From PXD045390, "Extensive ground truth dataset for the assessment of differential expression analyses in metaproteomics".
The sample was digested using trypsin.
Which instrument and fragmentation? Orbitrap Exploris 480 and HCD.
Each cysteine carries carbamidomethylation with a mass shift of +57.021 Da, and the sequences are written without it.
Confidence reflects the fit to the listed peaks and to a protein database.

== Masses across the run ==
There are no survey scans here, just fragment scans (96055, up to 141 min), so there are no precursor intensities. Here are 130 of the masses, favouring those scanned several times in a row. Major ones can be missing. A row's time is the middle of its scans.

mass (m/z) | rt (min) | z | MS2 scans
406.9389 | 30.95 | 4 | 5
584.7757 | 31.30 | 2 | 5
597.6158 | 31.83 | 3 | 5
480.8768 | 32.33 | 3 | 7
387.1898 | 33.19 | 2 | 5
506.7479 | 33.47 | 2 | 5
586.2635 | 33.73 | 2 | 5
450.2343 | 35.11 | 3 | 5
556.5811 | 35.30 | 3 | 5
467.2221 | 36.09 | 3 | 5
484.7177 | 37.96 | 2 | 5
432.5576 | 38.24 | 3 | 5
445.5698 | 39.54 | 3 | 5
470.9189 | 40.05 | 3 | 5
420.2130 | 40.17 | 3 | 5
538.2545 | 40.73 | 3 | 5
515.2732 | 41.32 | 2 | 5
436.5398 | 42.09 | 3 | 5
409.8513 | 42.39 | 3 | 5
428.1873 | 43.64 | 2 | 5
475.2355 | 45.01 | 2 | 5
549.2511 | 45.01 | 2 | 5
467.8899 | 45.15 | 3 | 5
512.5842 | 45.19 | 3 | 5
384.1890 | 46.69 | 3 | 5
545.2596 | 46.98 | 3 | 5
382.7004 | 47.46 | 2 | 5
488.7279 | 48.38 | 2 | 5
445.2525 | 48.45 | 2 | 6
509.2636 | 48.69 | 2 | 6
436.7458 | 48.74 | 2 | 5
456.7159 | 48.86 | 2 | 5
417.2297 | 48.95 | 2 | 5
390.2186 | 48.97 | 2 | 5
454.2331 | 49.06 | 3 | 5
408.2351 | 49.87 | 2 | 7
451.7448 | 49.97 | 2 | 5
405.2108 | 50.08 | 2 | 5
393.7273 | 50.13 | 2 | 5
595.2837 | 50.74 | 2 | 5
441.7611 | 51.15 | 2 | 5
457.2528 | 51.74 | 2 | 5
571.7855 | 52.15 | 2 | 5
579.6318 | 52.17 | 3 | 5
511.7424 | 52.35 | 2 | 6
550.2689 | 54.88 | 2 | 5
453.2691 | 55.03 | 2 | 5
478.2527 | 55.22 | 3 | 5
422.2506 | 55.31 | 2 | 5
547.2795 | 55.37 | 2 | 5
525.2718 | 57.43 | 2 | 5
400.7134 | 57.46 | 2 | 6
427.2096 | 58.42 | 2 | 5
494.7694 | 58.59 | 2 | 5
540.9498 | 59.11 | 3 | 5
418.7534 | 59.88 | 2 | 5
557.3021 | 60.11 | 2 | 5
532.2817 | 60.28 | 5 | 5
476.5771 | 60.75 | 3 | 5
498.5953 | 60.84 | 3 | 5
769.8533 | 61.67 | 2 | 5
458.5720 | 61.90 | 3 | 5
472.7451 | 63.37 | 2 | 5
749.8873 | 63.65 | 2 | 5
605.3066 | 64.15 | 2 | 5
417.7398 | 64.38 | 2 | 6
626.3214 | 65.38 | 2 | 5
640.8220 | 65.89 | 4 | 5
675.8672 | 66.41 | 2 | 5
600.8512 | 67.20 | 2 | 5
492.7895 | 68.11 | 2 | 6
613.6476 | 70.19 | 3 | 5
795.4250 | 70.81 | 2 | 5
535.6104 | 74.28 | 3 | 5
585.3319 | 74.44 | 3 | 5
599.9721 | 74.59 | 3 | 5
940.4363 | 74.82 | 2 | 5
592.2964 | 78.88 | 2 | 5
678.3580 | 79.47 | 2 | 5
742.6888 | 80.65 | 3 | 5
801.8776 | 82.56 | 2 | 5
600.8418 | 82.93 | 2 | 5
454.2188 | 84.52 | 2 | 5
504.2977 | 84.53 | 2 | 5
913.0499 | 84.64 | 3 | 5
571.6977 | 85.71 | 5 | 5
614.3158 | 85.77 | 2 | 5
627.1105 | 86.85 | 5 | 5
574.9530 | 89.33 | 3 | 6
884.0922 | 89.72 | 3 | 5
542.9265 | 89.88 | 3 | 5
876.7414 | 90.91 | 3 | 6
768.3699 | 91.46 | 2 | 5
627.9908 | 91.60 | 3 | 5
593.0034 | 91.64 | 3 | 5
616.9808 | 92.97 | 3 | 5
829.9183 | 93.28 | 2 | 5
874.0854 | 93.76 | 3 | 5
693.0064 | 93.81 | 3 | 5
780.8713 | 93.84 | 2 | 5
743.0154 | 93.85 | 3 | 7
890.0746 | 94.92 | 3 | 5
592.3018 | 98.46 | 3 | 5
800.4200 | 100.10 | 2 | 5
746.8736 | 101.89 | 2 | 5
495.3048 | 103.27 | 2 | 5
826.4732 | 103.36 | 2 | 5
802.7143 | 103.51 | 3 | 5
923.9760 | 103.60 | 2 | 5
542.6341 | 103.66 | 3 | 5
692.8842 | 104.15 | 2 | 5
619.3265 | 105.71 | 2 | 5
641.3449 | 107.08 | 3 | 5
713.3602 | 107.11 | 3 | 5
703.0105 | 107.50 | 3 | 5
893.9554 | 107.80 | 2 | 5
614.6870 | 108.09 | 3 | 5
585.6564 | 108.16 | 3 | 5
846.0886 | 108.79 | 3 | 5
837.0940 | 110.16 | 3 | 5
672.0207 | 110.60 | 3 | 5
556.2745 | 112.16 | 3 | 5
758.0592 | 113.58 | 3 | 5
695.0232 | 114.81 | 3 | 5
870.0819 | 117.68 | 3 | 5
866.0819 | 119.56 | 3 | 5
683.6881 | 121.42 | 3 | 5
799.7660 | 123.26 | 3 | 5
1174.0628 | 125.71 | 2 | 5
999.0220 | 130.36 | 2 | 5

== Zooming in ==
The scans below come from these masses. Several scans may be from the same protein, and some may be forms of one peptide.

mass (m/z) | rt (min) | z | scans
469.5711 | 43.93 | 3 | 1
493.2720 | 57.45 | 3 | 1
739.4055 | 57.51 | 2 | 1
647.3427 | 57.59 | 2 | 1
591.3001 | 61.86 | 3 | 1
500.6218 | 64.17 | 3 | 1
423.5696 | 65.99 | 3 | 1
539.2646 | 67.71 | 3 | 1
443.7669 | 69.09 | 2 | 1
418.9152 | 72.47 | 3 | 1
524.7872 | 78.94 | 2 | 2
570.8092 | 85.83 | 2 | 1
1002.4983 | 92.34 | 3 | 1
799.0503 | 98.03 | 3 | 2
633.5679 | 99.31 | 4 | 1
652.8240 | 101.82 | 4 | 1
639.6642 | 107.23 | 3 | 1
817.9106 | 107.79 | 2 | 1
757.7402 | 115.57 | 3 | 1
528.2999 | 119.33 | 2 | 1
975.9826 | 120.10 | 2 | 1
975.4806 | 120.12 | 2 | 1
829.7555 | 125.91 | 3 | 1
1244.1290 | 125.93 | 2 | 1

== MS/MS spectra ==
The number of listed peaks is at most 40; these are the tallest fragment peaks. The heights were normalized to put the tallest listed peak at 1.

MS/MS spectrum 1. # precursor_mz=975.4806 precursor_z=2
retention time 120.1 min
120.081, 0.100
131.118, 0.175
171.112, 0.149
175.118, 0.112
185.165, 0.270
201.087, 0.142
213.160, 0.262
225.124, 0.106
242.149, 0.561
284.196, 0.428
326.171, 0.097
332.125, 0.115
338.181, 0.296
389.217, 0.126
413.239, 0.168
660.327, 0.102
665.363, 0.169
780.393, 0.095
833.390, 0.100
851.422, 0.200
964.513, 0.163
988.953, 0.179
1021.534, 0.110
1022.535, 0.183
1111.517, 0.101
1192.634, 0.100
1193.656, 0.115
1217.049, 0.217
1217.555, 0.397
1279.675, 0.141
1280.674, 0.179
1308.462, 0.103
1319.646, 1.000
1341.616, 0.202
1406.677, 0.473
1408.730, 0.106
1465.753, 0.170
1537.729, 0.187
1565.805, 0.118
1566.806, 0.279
Peptide call: LVAEMSPEEIADIVDYR
Confidence: near certain
Annotation: 171.11 is internal VA | 175.12 is y1 | 185.17 is a2 | 201.09 is internal AE | 213.16 is b2 | 284.20 is b3 | 332.13 is internal AEM | 338.18 is y2 | 413.24 is b4 | 660.33 is y11²⁺ | 665.36 is y5 | 780.39 is y6 | 851.42 is y7 | 964.51 is y8 | 1319.65 is y11 | 1406.68 is y12 | 1537.73 is y13

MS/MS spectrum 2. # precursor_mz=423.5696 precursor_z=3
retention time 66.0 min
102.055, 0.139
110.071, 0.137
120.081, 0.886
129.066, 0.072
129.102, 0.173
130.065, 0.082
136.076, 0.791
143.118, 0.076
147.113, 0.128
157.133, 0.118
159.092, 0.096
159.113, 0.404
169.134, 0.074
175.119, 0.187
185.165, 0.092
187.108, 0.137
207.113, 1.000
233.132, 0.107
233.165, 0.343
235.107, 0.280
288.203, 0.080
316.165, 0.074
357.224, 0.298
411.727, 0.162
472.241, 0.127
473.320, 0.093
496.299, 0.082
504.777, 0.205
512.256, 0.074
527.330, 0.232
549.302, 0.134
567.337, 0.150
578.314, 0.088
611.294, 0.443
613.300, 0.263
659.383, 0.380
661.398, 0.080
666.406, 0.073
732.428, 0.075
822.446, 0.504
Peptide call: LFSVYGEGLRK
Confidence: very likely
Annotation: 102.06 is imm. E | 120.08 is imm. F | 129.10 is y1-H2O | 136.08 is imm. Y | 147.11 is y1 | 159.11 is internal SV-CO | 187.11 is internal SV | 207.11 is internal FS-CO | 233.17 is a2 | 235.11 is internal FS | 411.73 is y7²⁺ | 473.32 is y4 | 504.78 is y9²⁺ | 578.31 is y10²⁺ | 659.38 is y6 | 822.45 is y7

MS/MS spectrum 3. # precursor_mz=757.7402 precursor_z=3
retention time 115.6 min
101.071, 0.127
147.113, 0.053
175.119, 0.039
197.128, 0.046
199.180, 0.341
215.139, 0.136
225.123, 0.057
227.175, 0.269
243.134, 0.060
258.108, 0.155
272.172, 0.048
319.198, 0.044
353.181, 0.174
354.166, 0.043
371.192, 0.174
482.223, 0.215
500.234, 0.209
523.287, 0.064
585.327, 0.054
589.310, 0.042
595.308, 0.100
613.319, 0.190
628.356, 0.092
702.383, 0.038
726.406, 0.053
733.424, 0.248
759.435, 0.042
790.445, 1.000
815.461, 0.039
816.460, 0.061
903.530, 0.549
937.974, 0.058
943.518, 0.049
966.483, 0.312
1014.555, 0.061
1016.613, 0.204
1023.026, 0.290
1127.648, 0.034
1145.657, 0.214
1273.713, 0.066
Peptide call: LLLGGSGNELRDWTAVTDVVR
Confidence: likely
Other possibilities: ILLGGSGNELRDWTAVTDVVR (long shot)
Annotation (best match): 175.12 is y1 | 199.18 is a2 | 227.18 is b2 | 759.44 is y7 | 937.97 is y17²⁺ | 966.48 is y18²⁺ | 1023.03 is y19²⁺
Probable co-eluting peptide: EIQELIGPLGFTAK, 2+, precursor 758.42. Ions: 147.11 is y1 | 243.13 is b2 | 319.20 is y3 | 371.19 is b3 | 500.23 is b4 | 523.29 is y5 | 613.32 is b5 | 726.41 is b6 | 733.42 is y7 | 790.45 is y8 | 903.53 is y9 | 1016.61 is y10 | 1145.66 is y11 | 1273.71 is y12

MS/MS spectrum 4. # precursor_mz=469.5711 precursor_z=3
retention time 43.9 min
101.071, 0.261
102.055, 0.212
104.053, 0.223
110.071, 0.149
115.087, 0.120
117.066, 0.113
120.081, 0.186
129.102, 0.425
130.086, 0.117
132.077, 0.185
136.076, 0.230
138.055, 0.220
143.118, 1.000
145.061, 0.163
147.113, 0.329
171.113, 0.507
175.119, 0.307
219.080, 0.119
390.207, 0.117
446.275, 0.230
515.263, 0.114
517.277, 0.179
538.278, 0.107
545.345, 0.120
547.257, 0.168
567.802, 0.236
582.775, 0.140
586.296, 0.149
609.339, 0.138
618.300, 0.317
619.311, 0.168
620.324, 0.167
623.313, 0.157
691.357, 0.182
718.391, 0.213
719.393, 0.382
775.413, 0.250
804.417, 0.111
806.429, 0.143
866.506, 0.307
Peptide call: unidentified

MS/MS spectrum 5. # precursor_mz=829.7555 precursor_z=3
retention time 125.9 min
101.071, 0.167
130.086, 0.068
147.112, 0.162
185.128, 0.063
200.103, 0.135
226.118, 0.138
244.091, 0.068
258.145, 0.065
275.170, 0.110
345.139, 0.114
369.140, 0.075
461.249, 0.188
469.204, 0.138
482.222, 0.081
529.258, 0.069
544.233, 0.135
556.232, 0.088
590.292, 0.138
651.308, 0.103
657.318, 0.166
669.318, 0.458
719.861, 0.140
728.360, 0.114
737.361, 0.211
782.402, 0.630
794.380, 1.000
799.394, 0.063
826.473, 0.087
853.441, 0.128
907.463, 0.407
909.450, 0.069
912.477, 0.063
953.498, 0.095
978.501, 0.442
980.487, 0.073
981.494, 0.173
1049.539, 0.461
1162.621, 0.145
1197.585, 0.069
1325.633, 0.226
Peptide call: AGDPQSLIAQSEQLAALGFEWQK
Confidence: near certain
Annotation: 101.07 is a2 | 130.09 is y1-NH3 | 147.11 is y1 | 185.13 is internal IA | 200.10 is internal AQ | 226.12 is internal PQ | 244.09 is b3 | 258.15 is y2-NH3 | 275.17 is y2 | 345.14 is internal QSE | 461.25 is y3 | 469.20 is b5 | 556.23 is b6 | 590.29 is y4 | 651.31 is b7-H2O | 669.32 is b7 | 737.36 is y5 | 782.40 is b8 | 794.38 is y6 | 853.44 is b9 | 907.46 is y7 | 953.50 is a10 | 978.50 is y8 | 981.49 is b10 | 1049.54 is y9 | 1162.62 is y10 | 1325.63 is b13

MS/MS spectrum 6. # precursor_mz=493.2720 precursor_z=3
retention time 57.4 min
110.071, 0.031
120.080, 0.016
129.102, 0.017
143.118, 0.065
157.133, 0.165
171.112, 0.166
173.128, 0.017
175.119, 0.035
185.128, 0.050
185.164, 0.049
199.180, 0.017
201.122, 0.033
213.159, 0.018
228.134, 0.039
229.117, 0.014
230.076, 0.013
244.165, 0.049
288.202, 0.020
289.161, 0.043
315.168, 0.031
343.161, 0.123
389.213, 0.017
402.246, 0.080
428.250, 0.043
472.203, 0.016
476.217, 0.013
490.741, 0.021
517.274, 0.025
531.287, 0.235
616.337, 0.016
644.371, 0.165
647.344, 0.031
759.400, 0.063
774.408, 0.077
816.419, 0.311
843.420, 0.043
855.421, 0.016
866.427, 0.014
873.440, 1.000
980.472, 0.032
Peptide call: ALSLIHTEANPSPK
Confidence: very likely
Annotation: 110.07 is imm. H | 129.10 is y1-H2O | 157.13 is a2 | 185.13 is b2 | 244.17 is y2 | 428.25 is y4 | 490.74 is y9²⁺ | 517.27 is b10-NH3²⁺ | 647.34 is y12²⁺ | 843.42 is y8 | 980.47 is y9
Probable co-eluting peptide: IGGDIEINR, 2+, precursor 493.77. Ions: 171.11 is b2 | 175.12 is y1 | 228.13 is b3 | 289.16 is y2 | 343.16 is b4 | 402.25 is y3 | 531.29 is y4 | 644.37 is y5 | 759.40 is y6 | 816.42 is y7 | 873.44 is y8

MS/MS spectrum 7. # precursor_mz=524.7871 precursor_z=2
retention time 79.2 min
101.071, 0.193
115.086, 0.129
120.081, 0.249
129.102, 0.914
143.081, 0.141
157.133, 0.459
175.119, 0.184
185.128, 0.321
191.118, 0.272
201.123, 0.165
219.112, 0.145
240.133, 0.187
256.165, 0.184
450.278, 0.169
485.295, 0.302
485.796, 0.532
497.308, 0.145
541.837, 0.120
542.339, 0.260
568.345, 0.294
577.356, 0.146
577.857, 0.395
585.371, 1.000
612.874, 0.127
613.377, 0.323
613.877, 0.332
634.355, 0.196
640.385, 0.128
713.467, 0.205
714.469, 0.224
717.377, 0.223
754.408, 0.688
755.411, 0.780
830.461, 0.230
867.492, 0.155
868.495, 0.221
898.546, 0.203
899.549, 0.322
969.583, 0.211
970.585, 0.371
Peptide call: AFLEADALAK
Confidence: toss-up
Annotation: 120.08 is imm. F | 129.10 is y1-H2O | 191.12 is a2 | 201.12 is y2-NH3 | 219.11 is b2 | 717.38 is y7 | 830.46 is y8
Probable co-eluting peptide: KPTVAAADLAAIAGQKPVITR, 4+, precursor 523.56. Ions: 175.12 is y1 | 497.31 is b5 | 568.35 is b6 | 585.37 is y5 | 713.47 is y6 | 754.41 is b8 | 867.49 is b9 | 898.55 is y8 | 969.58 is y9

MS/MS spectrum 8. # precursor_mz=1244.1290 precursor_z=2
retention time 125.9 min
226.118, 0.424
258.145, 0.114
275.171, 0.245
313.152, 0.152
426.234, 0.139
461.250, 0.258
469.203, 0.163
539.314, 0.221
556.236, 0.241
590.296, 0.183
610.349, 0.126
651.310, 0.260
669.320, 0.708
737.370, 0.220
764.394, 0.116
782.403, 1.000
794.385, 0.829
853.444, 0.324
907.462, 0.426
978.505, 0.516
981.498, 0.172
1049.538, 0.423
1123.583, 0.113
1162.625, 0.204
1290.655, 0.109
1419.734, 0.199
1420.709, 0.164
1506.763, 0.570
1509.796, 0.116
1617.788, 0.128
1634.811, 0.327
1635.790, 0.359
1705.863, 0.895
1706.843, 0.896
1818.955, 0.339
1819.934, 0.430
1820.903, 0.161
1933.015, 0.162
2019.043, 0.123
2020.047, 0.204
The same neutral mass as scan 5, at another charge and at about the same time. The peaks in common include scan 5's y3, y4, y5, y6, y7, y8, y9 and y10.
Peptide call: AGDPQSLIAQSEQLAALGFEWQK
Confidence: near certain
Annotation: 226.12 is internal PQ | 258.15 is y2-NH3 | 275.17 is y2 | 313.15 is internal PQS | 426.23 is internal PQSL | 461.25 is y3 | 469.20 is b5 | 539.31 is internal PQSLI | 556.24 is b6 | 590.30 is y4 | 651.31 is b7-H2O | 669.32 is b7 | 737.37 is y5 | 764.39 is b8-H2O | 782.40 is b8 | 794.39 is y6 | 853.44 is b9 | 907.46 is y7 | 978.51 is y8 | 981.50 is b10 | 1049.54 is y9 | 1162.63 is y10 | 1419.73 is y12 | 1420.71 is b14-H2O | 1506.76 is y13 | 1617.79 is y14-NH3 | 1634.81 is y14 | 1705.86 is y15 | 1818.96 is y16 | 2019.04 is y18 | 2020.05 is y18+i

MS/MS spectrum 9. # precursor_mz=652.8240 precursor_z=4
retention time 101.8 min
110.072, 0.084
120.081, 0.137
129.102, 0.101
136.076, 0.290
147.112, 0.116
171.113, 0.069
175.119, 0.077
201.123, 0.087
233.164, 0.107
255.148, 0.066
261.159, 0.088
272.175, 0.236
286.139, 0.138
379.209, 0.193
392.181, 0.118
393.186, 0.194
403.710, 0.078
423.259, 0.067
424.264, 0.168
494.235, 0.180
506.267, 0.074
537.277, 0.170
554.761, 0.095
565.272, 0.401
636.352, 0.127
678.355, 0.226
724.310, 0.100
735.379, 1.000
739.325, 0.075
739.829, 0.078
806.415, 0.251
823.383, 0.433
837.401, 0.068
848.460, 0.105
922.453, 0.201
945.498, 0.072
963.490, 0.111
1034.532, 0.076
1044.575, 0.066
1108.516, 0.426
Peptide call: WLPPN[Deamidated]GFLCTVHHSEPVVGGTFR
Confidence: toss-up
Annotation: 110.07 is imm. H | 120.08 is imm. F | 175.12 is y1 | 272.18 is a2 | 379.21 is b3-H2O | 537.28 is y5 | 636.35 is y6

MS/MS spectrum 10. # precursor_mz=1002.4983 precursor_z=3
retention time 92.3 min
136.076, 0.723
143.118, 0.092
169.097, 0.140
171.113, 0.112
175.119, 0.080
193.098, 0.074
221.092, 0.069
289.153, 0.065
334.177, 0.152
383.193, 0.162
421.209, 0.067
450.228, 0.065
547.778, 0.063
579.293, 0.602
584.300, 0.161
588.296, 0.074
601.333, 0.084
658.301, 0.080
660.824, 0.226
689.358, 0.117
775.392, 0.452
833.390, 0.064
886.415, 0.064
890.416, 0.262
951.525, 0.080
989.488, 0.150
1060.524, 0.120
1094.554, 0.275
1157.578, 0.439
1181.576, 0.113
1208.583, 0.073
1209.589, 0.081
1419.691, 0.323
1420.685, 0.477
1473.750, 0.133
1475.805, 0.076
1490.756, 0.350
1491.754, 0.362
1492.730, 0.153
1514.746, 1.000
Peptide call: none found

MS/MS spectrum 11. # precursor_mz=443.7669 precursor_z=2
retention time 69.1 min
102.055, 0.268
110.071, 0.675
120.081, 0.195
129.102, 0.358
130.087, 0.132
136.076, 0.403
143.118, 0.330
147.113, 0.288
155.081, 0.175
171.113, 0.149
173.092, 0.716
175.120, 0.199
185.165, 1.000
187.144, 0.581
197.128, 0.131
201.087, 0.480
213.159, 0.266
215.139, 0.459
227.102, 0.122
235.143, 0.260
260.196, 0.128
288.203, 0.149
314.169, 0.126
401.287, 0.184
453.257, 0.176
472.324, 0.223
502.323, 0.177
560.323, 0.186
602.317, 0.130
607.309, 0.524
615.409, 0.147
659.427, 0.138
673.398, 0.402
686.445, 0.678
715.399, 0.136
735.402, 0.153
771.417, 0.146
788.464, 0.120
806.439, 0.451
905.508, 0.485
Peptide call: AEAIEILK
Confidence: toss-up
Other possibilities: AEIAELLK (long shot)
Annotation (best match): 102.06 is imm. E | 129.10 is y1-H2O | 130.09 is y1-NH3 | 147.11 is y1 | 173.09 is a2 | 201.09 is b2 | 260.20 is y2 | 314.17 is internal EAI | 502.32 is y4 | 615.41 is y5 | 686.45 is y6
Probable co-eluting peptide: IVTLVAKPFSEK, 3+, precursor 444.60. Ions: 213.16 is b2 | 607.31 is y5 | 735.40 is y6 | 806.44 is y7 | 905.51 is y8

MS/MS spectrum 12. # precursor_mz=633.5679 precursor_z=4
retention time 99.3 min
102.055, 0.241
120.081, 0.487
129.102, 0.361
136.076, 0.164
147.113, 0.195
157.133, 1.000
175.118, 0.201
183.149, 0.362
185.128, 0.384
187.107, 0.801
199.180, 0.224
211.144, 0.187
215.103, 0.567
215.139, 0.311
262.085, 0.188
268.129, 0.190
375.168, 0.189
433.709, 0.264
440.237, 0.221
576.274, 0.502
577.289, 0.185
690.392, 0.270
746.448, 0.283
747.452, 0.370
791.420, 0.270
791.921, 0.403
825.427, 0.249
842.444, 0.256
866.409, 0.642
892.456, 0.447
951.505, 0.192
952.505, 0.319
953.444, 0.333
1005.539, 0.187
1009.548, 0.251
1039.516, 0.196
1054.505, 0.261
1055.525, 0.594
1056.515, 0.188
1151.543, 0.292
Peptide call: ALSFAKPFFIEEPTSPDDVAGHR
Confidence: very likely
Annotation: 102.06 is imm. E | 120.08 is imm. F | 157.13 is a2 | 175.12 is y1 | 185.13 is b2 | 433.71 is y8²⁺ | 440.24 is y4 | 576.27 is y11²⁺ | 866.41 is y8 | 953.44 is y9 | 1009.55 is b9 | 1151.54 is y11

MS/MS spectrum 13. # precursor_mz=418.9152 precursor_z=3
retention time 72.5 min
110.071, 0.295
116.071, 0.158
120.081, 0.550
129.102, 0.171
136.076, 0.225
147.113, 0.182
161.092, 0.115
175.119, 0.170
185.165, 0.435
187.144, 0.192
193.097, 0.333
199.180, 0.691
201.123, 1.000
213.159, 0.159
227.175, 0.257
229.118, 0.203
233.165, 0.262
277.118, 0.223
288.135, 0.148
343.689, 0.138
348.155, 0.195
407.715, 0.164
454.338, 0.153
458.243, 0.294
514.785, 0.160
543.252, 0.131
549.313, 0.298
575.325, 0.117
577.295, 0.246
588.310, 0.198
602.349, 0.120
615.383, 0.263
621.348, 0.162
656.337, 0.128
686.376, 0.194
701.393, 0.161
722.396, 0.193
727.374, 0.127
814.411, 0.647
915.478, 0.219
Peptide call: ILITGAHGFIGR
Confidence: near certain
Annotation: 110.07 is imm. H | 120.08 is imm. F | 175.12 is y1 | 199.18 is a2 | 227.18 is b2 | 343.69 is y6²⁺ | 407.72 is y8²⁺ | 458.24 is y9²⁺ | 514.79 is y10²⁺ | 549.31 is y5 | 686.38 is y6 | 915.48 is y9

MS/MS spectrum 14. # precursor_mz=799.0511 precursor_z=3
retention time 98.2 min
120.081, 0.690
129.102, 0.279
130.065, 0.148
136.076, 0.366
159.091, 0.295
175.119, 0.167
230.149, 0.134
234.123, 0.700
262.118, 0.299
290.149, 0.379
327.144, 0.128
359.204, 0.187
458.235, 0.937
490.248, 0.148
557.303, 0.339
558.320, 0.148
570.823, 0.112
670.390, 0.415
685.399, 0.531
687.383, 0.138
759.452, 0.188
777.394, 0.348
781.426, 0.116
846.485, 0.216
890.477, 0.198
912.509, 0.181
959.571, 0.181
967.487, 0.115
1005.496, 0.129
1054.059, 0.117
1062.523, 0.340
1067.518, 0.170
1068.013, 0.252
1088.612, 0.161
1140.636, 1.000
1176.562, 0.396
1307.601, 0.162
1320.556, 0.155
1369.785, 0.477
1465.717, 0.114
Peptide call: NFTTGNSHAFGGEYLELVPGER
Confidence: very likely
Annotation: 120.08 is imm. F | 136.08 is imm. Y | 175.12 is y1 | 234.12 is a2 | 262.12 is b2 | 458.24 is y4 | 557.30 is y5 | 670.39 is y6 | 781.43 is y7-H2O | 912.51 is y8 | 1067.52 is y20²⁺ | 1068.01 is y20²⁺+i | 1320.56 is b13 | 1465.72 is y13
Probable co-eluting peptide: AAFMNGDLSTVMSPR, 2+, precursor 798.87. Ions: 290.15 is b3 | 359.20 is y3 | 777.39 is y7 | 890.48 is y8 | 1005.50 is y9 | 1062.52 is y10 | 1176.56 is y11 | 1307.60 is y12

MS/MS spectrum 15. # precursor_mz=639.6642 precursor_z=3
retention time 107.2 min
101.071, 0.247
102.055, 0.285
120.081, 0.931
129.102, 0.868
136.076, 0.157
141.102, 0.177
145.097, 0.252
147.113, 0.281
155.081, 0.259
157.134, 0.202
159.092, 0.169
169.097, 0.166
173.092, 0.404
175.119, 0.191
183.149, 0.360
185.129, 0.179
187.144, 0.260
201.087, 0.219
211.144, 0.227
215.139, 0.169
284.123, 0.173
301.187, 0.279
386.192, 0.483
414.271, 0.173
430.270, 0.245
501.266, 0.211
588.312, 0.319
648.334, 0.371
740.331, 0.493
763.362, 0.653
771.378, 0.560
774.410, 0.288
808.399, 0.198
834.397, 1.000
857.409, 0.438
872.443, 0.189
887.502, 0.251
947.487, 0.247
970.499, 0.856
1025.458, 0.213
Peptide call: LTEAHFTGLLADFAEGPK
Confidence: near certain
Annotation: 102.06 is imm. E | 120.08 is imm. F | 129.10 is y1-H2O | 147.11 is y1 | 155.08 is internal GP | 157.13 is internal LA-CO | 173.09 is internal EA-CO | 185.13 is internal LA | 187.14 is a2 | 201.09 is internal EA | 215.14 is b2 | 284.12 is internal EGP | 301.19 is y3 | 501.27 is y5 | 648.33 is y6 | 763.36 is y7 | 834.40 is y8 | 857.41 is b8 | 947.49 is y9 | 970.50 is b9

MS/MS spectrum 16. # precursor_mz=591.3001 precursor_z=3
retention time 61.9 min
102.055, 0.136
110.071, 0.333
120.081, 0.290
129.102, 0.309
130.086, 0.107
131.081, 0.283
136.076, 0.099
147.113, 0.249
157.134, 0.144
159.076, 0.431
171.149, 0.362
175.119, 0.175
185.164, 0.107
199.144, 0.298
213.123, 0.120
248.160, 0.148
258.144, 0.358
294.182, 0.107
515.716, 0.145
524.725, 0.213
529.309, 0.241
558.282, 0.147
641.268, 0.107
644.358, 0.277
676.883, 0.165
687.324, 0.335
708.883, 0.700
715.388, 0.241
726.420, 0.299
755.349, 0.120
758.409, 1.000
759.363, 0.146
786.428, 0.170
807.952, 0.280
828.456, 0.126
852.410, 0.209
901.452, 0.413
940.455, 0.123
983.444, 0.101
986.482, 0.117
Peptide call: RLCQEAIDAGFNHIK
Confidence: very likely
Annotation: 102.06 is imm. E | 110.07 is imm. H | 120.08 is imm. F | 129.10 is y1-H2O | 130.09 is y1-NH3 | 147.11 is y1 | 558.28 is b4 | 687.32 is b5 | 715.39 is y6 | 786.43 is y7 | 901.45 is y8

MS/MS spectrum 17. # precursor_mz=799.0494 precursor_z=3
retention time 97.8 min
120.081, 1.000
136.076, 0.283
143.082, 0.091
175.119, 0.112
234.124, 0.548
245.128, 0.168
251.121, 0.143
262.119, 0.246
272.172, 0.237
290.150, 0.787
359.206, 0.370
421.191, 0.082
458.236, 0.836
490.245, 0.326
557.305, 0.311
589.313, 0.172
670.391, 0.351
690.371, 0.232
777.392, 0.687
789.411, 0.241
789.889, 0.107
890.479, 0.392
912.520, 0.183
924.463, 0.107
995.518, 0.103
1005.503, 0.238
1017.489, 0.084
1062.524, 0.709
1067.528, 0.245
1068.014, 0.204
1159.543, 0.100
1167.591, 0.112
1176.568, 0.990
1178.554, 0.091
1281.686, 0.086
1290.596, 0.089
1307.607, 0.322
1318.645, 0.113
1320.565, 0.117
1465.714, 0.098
The same precursor as scan 14 and at about the same time. The peaks in common include scan 14's b13, y1, y4, y5, y6, y8, y13 and y20²⁺.
Peptide call: NFTTGNSHAFGGEYLELVPGER
Confidence: very likely
Annotation: 120.08 is imm. F | 136.08 is imm. Y | 175.12 is y1 | 234.12 is a2 | 262.12 is b2 | 421.19 is b8-H2O²⁺ | 458.24 is y4 | 557.31 is y5 | 670.39 is y6 | 912.52 is y8 | 1067.53 is y20²⁺ | 1320.57 is b13 | 1465.71 is y13
Probable co-eluting peptide: AAFMNGDLSTVMSPR, 2+, precursor 798.87. Ions: 143.08 is b2 | 272.17 is y2 | 290.15 is b3 | 359.21 is y3 | 490.25 is y4 | 589.31 is y5 | 777.39 is y7 | 890.48 is y8 | 1005.50 is y9 | 1062.52 is y10 | 1176.57 is y11 | 1307.61 is y12

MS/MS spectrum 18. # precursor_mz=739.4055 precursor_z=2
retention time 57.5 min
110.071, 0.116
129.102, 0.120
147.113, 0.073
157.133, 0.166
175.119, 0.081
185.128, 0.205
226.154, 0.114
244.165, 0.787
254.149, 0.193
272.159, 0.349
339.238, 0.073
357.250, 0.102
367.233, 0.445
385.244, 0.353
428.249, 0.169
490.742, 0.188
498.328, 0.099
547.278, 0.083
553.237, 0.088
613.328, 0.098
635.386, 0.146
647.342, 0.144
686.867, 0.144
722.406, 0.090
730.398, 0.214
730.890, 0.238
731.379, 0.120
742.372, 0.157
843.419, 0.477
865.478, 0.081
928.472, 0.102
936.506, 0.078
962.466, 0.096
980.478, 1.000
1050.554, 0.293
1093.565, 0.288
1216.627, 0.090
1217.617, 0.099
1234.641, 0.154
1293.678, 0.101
The same neutral mass as scan 6, in a different charge state and at about the same time. Shared peaks include that scan's b2, y2, y4, y8, y9, y9²⁺ and y12²⁺.
Peptide call: ALSLIHTEANPSPK
Confidence: near certain
Annotation: 110.07 is imm. H | 129.10 is y1-H2O | 147.11 is y1 | 157.13 is a2 | 185.13 is b2 | 226.15 is y2-H2O | 244.17 is y2 | 254.15 is b3-H2O | 272.16 is b3 | 357.25 is a4 | 367.23 is b4-H2O | 385.24 is b4 | 428.25 is y4 | 490.74 is y9²⁺ | 498.33 is b5 | 613.33 is y6 | 635.39 is b6 | 647.34 is y12²⁺ | 730.40 is prec-H2O²⁺ | 730.89 is prec-NH3²⁺ | 742.37 is y7 | 843.42 is y8 | 865.48 is b8 | 936.51 is b9 | 962.47 is y9-H2O | 980.48 is y9 | 1050.55 is b10 | 1093.57 is y10 | 1216.63 is b12-H2O | 1217.62 is b12-NH3 | 1234.64 is b12 | 1293.68 is y12

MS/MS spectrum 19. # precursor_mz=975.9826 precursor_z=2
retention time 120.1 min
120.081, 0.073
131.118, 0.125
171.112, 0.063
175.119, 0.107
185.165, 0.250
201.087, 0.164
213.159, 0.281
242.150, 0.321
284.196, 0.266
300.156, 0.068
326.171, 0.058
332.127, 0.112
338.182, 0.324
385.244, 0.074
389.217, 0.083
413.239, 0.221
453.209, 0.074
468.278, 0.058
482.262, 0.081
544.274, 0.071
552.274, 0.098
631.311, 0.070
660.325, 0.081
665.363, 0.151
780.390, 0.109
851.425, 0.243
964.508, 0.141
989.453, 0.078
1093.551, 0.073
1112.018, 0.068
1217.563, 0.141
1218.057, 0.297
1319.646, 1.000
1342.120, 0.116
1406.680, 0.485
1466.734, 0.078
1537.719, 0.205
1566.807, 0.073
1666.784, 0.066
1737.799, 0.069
Peptide call: LVAEMSPEEIADIVDYR via the M+1 peak
Confidence: near certain
Annotation: 171.11 is internal VA | 175.12 is y1 | 185.17 is a2 | 201.09 is internal AE | 213.16 is b2 | 284.20 is b3 | 300.16 is internal VAE | 332.13 is internal AEM | 338.18 is y2 | 385.24 is a4 | 413.24 is b4 | 453.21 is y3 | 544.27 is b5 | 552.27 is y4 | 631.31 is b6 | 660.33 is y11²⁺ | 665.36 is y5 | 780.39 is y6 | 851.43 is y7 | 964.51 is y8 | 1093.55 is y9 | 1319.65 is y11 | 1406.68 is y12 | 1537.72 is y13 | 1737.80 is y15

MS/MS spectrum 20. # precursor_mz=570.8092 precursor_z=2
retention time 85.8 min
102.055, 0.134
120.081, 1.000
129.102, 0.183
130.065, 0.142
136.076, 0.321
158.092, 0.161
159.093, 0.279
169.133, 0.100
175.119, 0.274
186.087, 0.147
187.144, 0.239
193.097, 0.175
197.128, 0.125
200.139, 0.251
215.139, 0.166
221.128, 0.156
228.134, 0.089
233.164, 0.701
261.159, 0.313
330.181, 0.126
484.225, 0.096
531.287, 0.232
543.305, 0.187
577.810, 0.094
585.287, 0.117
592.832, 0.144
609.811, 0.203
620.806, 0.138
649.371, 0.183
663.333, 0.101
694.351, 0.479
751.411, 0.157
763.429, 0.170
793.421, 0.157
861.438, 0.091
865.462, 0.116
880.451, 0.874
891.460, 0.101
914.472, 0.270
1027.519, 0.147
Peptide call: LFSVYGEGLR
Confidence: very likely
Annotation: 102.06 is imm. E | 120.08 is imm. F | 136.08 is imm. Y | 158.09 is y1-NH3 | 175.12 is y1 | 233.16 is a2 | 261.16 is b2 | 330.18 is b3-H2O | 531.29 is y5 | 694.35 is y6 | 793.42 is y7 | 880.45 is y8 | 1027.52 is y9

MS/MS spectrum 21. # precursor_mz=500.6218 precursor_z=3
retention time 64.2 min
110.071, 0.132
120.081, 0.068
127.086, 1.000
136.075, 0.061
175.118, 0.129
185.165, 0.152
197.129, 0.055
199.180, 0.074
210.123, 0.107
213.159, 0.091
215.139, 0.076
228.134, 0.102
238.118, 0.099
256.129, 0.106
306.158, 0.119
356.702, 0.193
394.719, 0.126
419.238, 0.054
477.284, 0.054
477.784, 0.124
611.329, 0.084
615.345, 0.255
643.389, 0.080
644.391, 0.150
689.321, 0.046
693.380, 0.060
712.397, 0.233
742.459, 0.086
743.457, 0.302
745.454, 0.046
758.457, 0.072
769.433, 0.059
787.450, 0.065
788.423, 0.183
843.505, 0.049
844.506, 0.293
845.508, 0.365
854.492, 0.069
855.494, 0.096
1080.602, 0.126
Peptide call: IPAHPGLTPPETIR via the M+1 peak
Confidence: very likely
Annotation: 110.07 is imm. H | 175.12 is y1 | 210.12 is b4²⁺ | 306.16 is internal PAH | 356.70 is y6²⁺ | 419.24 is b4 | 615.35 is y5 | 693.38 is y13²⁺ | 712.40 is y6 | 769.43 is b8-H2O | 787.45 is b8 | 1080.60 is y10

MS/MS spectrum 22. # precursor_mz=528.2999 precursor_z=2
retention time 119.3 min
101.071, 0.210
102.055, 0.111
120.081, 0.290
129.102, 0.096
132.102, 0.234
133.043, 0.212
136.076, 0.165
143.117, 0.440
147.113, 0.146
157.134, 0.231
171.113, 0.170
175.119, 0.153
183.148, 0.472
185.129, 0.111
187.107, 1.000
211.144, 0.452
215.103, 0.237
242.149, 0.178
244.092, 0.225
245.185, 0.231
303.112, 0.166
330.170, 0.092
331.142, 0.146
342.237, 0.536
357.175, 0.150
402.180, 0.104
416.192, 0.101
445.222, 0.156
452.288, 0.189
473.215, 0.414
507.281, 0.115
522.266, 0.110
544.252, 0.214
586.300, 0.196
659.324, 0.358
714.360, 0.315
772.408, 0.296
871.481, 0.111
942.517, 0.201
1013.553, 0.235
Peptide call: GICAAIQPLL
Confidence: near certain
Annotation: 101.07 is imm. Q | 132.10 is y1 | 133.04 is imm. C(cam) | 143.12 is a2 | 171.11 is b2 | 245.19 is y2 | 303.11 is internal CAA | 331.14 is b3 | 342.24 is y3 | 402.18 is b4 | 416.19 is internal ICAA | 445.22 is a5 | 452.29 is y4-H2O | 473.22 is b5 | 586.30 is b6 | 714.36 is b7
Probable co-eluting peptide: DVNELAAVIHEAFR, 3+, precursor 528.61. Ions: 175.12 is y1 | 215.10 is b2 | 522.27 is y4 | 659.32 is y5 | 772.41 is y6 | 871.48 is y7 | 942.52 is y8 | 1013.55 is y9

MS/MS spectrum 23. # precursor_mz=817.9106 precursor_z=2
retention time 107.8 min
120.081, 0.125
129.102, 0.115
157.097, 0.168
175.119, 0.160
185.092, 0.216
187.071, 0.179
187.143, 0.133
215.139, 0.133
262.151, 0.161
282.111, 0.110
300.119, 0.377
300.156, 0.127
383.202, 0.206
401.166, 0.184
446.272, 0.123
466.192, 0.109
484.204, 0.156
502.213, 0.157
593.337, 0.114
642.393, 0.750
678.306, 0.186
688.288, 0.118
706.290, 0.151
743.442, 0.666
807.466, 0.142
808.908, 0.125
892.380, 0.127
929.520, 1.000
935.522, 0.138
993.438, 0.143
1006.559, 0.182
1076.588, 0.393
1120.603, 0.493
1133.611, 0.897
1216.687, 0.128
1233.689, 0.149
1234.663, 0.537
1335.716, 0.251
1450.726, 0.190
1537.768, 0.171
Peptide call: PSDTTGFWTPVALSR
Confidence: near certain
Annotation: 120.08 is imm. F | 157.10 is a2 | 175.12 is y1 | 185.09 is b2 | 262.15 is y2 | 282.11 is b3-H2O | 300.12 is b3 | 401.17 is b4 | 446.27 is y4 | 484.20 is b5-H2O | 502.21 is b5 | 642.39 is y6 | 688.29 is b7-H2O | 743.44 is y7 | 808.91 is prec-H2O²⁺ | 892.38 is b8 | 929.52 is y8 | 993.44 is b9 | 1076.59 is y9 | 1133.61 is y10 | 1234.66 is y11 | 1335.72 is y12 | 1450.73 is y13 | 1537.77 is y14

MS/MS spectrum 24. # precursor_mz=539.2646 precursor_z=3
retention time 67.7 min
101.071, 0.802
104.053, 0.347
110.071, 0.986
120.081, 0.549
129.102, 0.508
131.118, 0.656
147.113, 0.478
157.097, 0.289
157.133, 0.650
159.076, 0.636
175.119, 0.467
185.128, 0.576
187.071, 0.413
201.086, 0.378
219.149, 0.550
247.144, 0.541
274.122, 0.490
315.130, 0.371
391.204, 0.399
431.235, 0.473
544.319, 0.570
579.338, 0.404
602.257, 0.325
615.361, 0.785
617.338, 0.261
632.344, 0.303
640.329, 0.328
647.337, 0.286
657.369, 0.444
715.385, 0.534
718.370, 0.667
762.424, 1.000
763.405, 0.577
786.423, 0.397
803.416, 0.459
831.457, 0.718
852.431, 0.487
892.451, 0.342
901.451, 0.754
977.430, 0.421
Compared with scan 16, the neutral mass is about 156.11 Da lighter. The peaks in common include scan 16's y1, y6, y7 and y8.
Peptide call: LCQEAIDAGFNHIK
Confidence: very likely
Annotation: 101.07 is imm. Q | 110.07 is imm. H | 120.08 is imm. F | 129.10 is y1-H2O | 147.11 is y1 | 274.12 is b2 | 602.26 is b5 | 715.39 is y6 | 786.42 is y7 | 901.45 is y8

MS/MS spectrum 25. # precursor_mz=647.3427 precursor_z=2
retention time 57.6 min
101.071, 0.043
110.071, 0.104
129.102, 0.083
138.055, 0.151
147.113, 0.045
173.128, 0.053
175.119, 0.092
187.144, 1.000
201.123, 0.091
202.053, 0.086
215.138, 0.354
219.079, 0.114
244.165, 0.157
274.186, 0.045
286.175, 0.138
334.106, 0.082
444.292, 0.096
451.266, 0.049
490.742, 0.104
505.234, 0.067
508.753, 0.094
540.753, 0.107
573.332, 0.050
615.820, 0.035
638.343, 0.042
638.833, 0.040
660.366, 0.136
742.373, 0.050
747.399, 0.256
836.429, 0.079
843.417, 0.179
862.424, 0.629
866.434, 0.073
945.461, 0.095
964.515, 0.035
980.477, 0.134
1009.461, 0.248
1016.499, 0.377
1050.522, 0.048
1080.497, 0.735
Compared with scan 6, this peptide measures about 184.12 Da lighter. Recurring here: scan 6's y2, y8, y9 and y9²⁺.
Peptide call: SLIHTEANPSPK
Confidence: near certain
Annotation: 110.07 is imm. H | 129.10 is y1-H2O | 147.11 is y1 | 173.13 is a2 | 201.12 is b2 | 244.17 is y2 | 451.27 is b4 | 490.74 is y9²⁺ | 638.34 is prec-H2O²⁺ | 638.83 is prec-NH3²⁺ | 742.37 is y7 | 843.42 is y8 | 866.43 is b8 | 980.48 is y9 | 1050.52 is b10

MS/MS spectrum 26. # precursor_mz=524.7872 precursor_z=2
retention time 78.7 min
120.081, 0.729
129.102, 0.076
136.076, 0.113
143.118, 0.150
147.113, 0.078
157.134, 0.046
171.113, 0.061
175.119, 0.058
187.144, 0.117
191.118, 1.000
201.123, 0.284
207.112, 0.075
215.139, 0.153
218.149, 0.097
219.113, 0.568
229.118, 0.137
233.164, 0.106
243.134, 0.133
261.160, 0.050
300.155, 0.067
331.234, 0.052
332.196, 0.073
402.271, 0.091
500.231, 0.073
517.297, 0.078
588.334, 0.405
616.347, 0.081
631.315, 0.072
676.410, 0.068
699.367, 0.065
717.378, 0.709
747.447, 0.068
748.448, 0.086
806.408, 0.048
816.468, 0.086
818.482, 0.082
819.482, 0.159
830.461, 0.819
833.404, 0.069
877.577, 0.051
Peptide call: AFLEADALAK
Confidence: very likely
Other possibilities: AFIEADALAK (long shot)
Annotation (best match): 120.08 is imm. F | 129.10 is y1-H2O | 147.11 is y1 | 191.12 is a2 | 201.12 is y2-NH3 | 215.14 is internal LE-CO | 218.15 is y2 | 219.11 is b2 | 233.16 is internal FL-CO | 243.13 is internal LE | 261.16 is internal FL | 300.16 is internal DAL | 331.23 is y3 | 332.20 is b3 | 402.27 is y4 | 517.30 is y5 | 588.33 is y6 | 699.37 is y7-H2O | 717.38 is y7 | 830.46 is y8

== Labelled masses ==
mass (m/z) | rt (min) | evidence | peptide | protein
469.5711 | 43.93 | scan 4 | not assigned | -
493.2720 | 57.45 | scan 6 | ALSLIHTEANPSPK | Udp-glucose-4-epimerase (Putative dtdp-glucose 4,6-dehydratase) (Q1ML46)
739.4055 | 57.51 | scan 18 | ALSLIHTEANPSPK | Udp-glucose-4-epimerase (Putative dtdp-glucose 4,6-dehydratase) (Q1ML46)
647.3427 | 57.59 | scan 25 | SLIHTEANPSPK | Udp-glucose-4-epimerase (Putative dtdp-glucose 4,6-dehydratase) (Q1ML46)
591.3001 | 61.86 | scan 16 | RLCQEAIDAGFNHIK | Racemase (Q1M5D8)
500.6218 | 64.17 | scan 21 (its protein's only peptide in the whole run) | IPAHPGLTPPETIR via the M+1 peak | Oxidoreductase (A0A4Q1TP89) (rests on one peptide)
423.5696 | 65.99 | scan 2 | LFSVYGEGLRK | Udp-glucose-4-epimerase (Putative dtdp-glucose 4,6-dehydratase) (Q1ML46)
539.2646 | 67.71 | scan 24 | LCQEAIDAGFNHIK | Racemase (Q1M5D8)
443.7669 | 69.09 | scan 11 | AEAIEILK (uncertain) | Racemase (Q1M5D8), if the peptide is right
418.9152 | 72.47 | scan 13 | ILITGAHGFIGR | Udp-glucose-4-epimerase (Putative dtdp-glucose 4,6-dehydratase) (Q1ML46)
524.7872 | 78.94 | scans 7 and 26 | AFLEADALAK | Activator of Hsp90 ATPase homologue 1/2-like C-terminal domain-containing protein (Q1MEQ6)
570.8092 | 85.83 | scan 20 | LFSVYGEGLR | Udp-glucose-4-epimerase (Putative dtdp-glucose 4,6-dehydratase) (Q1ML46)
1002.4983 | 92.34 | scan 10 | not assigned | -
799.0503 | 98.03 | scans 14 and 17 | NFTTGNSHAFGGEYLELVPGER | Activator of Hsp90 ATPase homologue 1/2-like C-terminal domain-containing protein (Q1MEQ6)
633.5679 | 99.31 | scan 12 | ALSFAKPFFIEEPTSPDDVAGHR | Racemase (Q1M5D8)
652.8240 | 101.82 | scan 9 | WLPPN[Deamidated]GFLCTVHHSEPVVGGTFR (uncertain) | Activator of Hsp90 ATPase homologue 1/2-like C-terminal domain-containing protein (Q1MEQ6), if the peptide is right
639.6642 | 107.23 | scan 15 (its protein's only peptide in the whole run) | LTEAHFTGLLADFAEGPK | Haloacid dehydrogenase hydrolase (Q1MKY5) (rests on one peptide)
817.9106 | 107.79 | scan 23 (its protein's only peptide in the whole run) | PSDTTGFWTPVALSR | Oxidoreductase (A0A4Q1TP89) (rests on one peptide)
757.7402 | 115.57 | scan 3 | LLLGGSGNELRDWTAVTDVVR (I or L uncertain) | Udp-glucose-4-epimerase (Putative dtdp-glucose 4,6-dehydratase) (Q1ML46)
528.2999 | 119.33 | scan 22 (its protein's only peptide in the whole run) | GICAAIQPLL | Solute-binding component of ABC transporter (Q1MCJ3) (rests on one peptide)
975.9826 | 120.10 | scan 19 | LVAEMSPEEIADIVDYR via the M+1 peak | Racemase (Q1M5D8)
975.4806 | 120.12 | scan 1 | LVAEMSPEEIADIVDYR | Racemase (Q1M5D8)
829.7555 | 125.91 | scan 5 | AGDPQSLIAQSEQLAALGFEWQK | Udp-glucose-4-epimerase (Putative dtdp-glucose 4,6-dehydratase) (Q1ML46)
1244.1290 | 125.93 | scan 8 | AGDPQSLIAQSEQLAALGFEWQK | Udp-glucose-4-epimerase (Putative dtdp-glucose 4,6-dehydratase) (Q1ML46)

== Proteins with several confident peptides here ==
- Scans 1, 12, 16, 19 and 24: 4 peptides of Racemase (pRL110598, Q1M5D8, Rhizobium johnstonii). These scans cover residues 134-150, 203-217 and 263-285 of its 425 residues. Scan 11 may belong here too.
- Scans 2, 3, 5, 6, 8, 13, 18, 20 and 25: 7 peptides of Udp-glucose-4-epimerase (Putative dtdp-glucose 4,6-dehydratase) (RL0813, Q1ML46, Rhizobium johnstonii). These scans cover residues 4-15, 171-181, 198-232 and 273-295 of its 316 residues.
- Scans 14, 17 and 26: 2 peptides of Activator of Hsp90 ATPase homologue 1/2-like C-terminal domain-containing protein (RL3081, Q1MEQ6, Rhizobium johnstonii). These scans cover residues 21-30 and 58-79 of its 147 residues. Scans 7 and 9 may belong here too.
- Scans 21 and 23: 2 peptides of Oxidoreductase (B5P46_26435, A0A4Q1TP89, Rhizobium leguminosarum). These scans cover residues 2-16 and 85-98 of its 217 residues.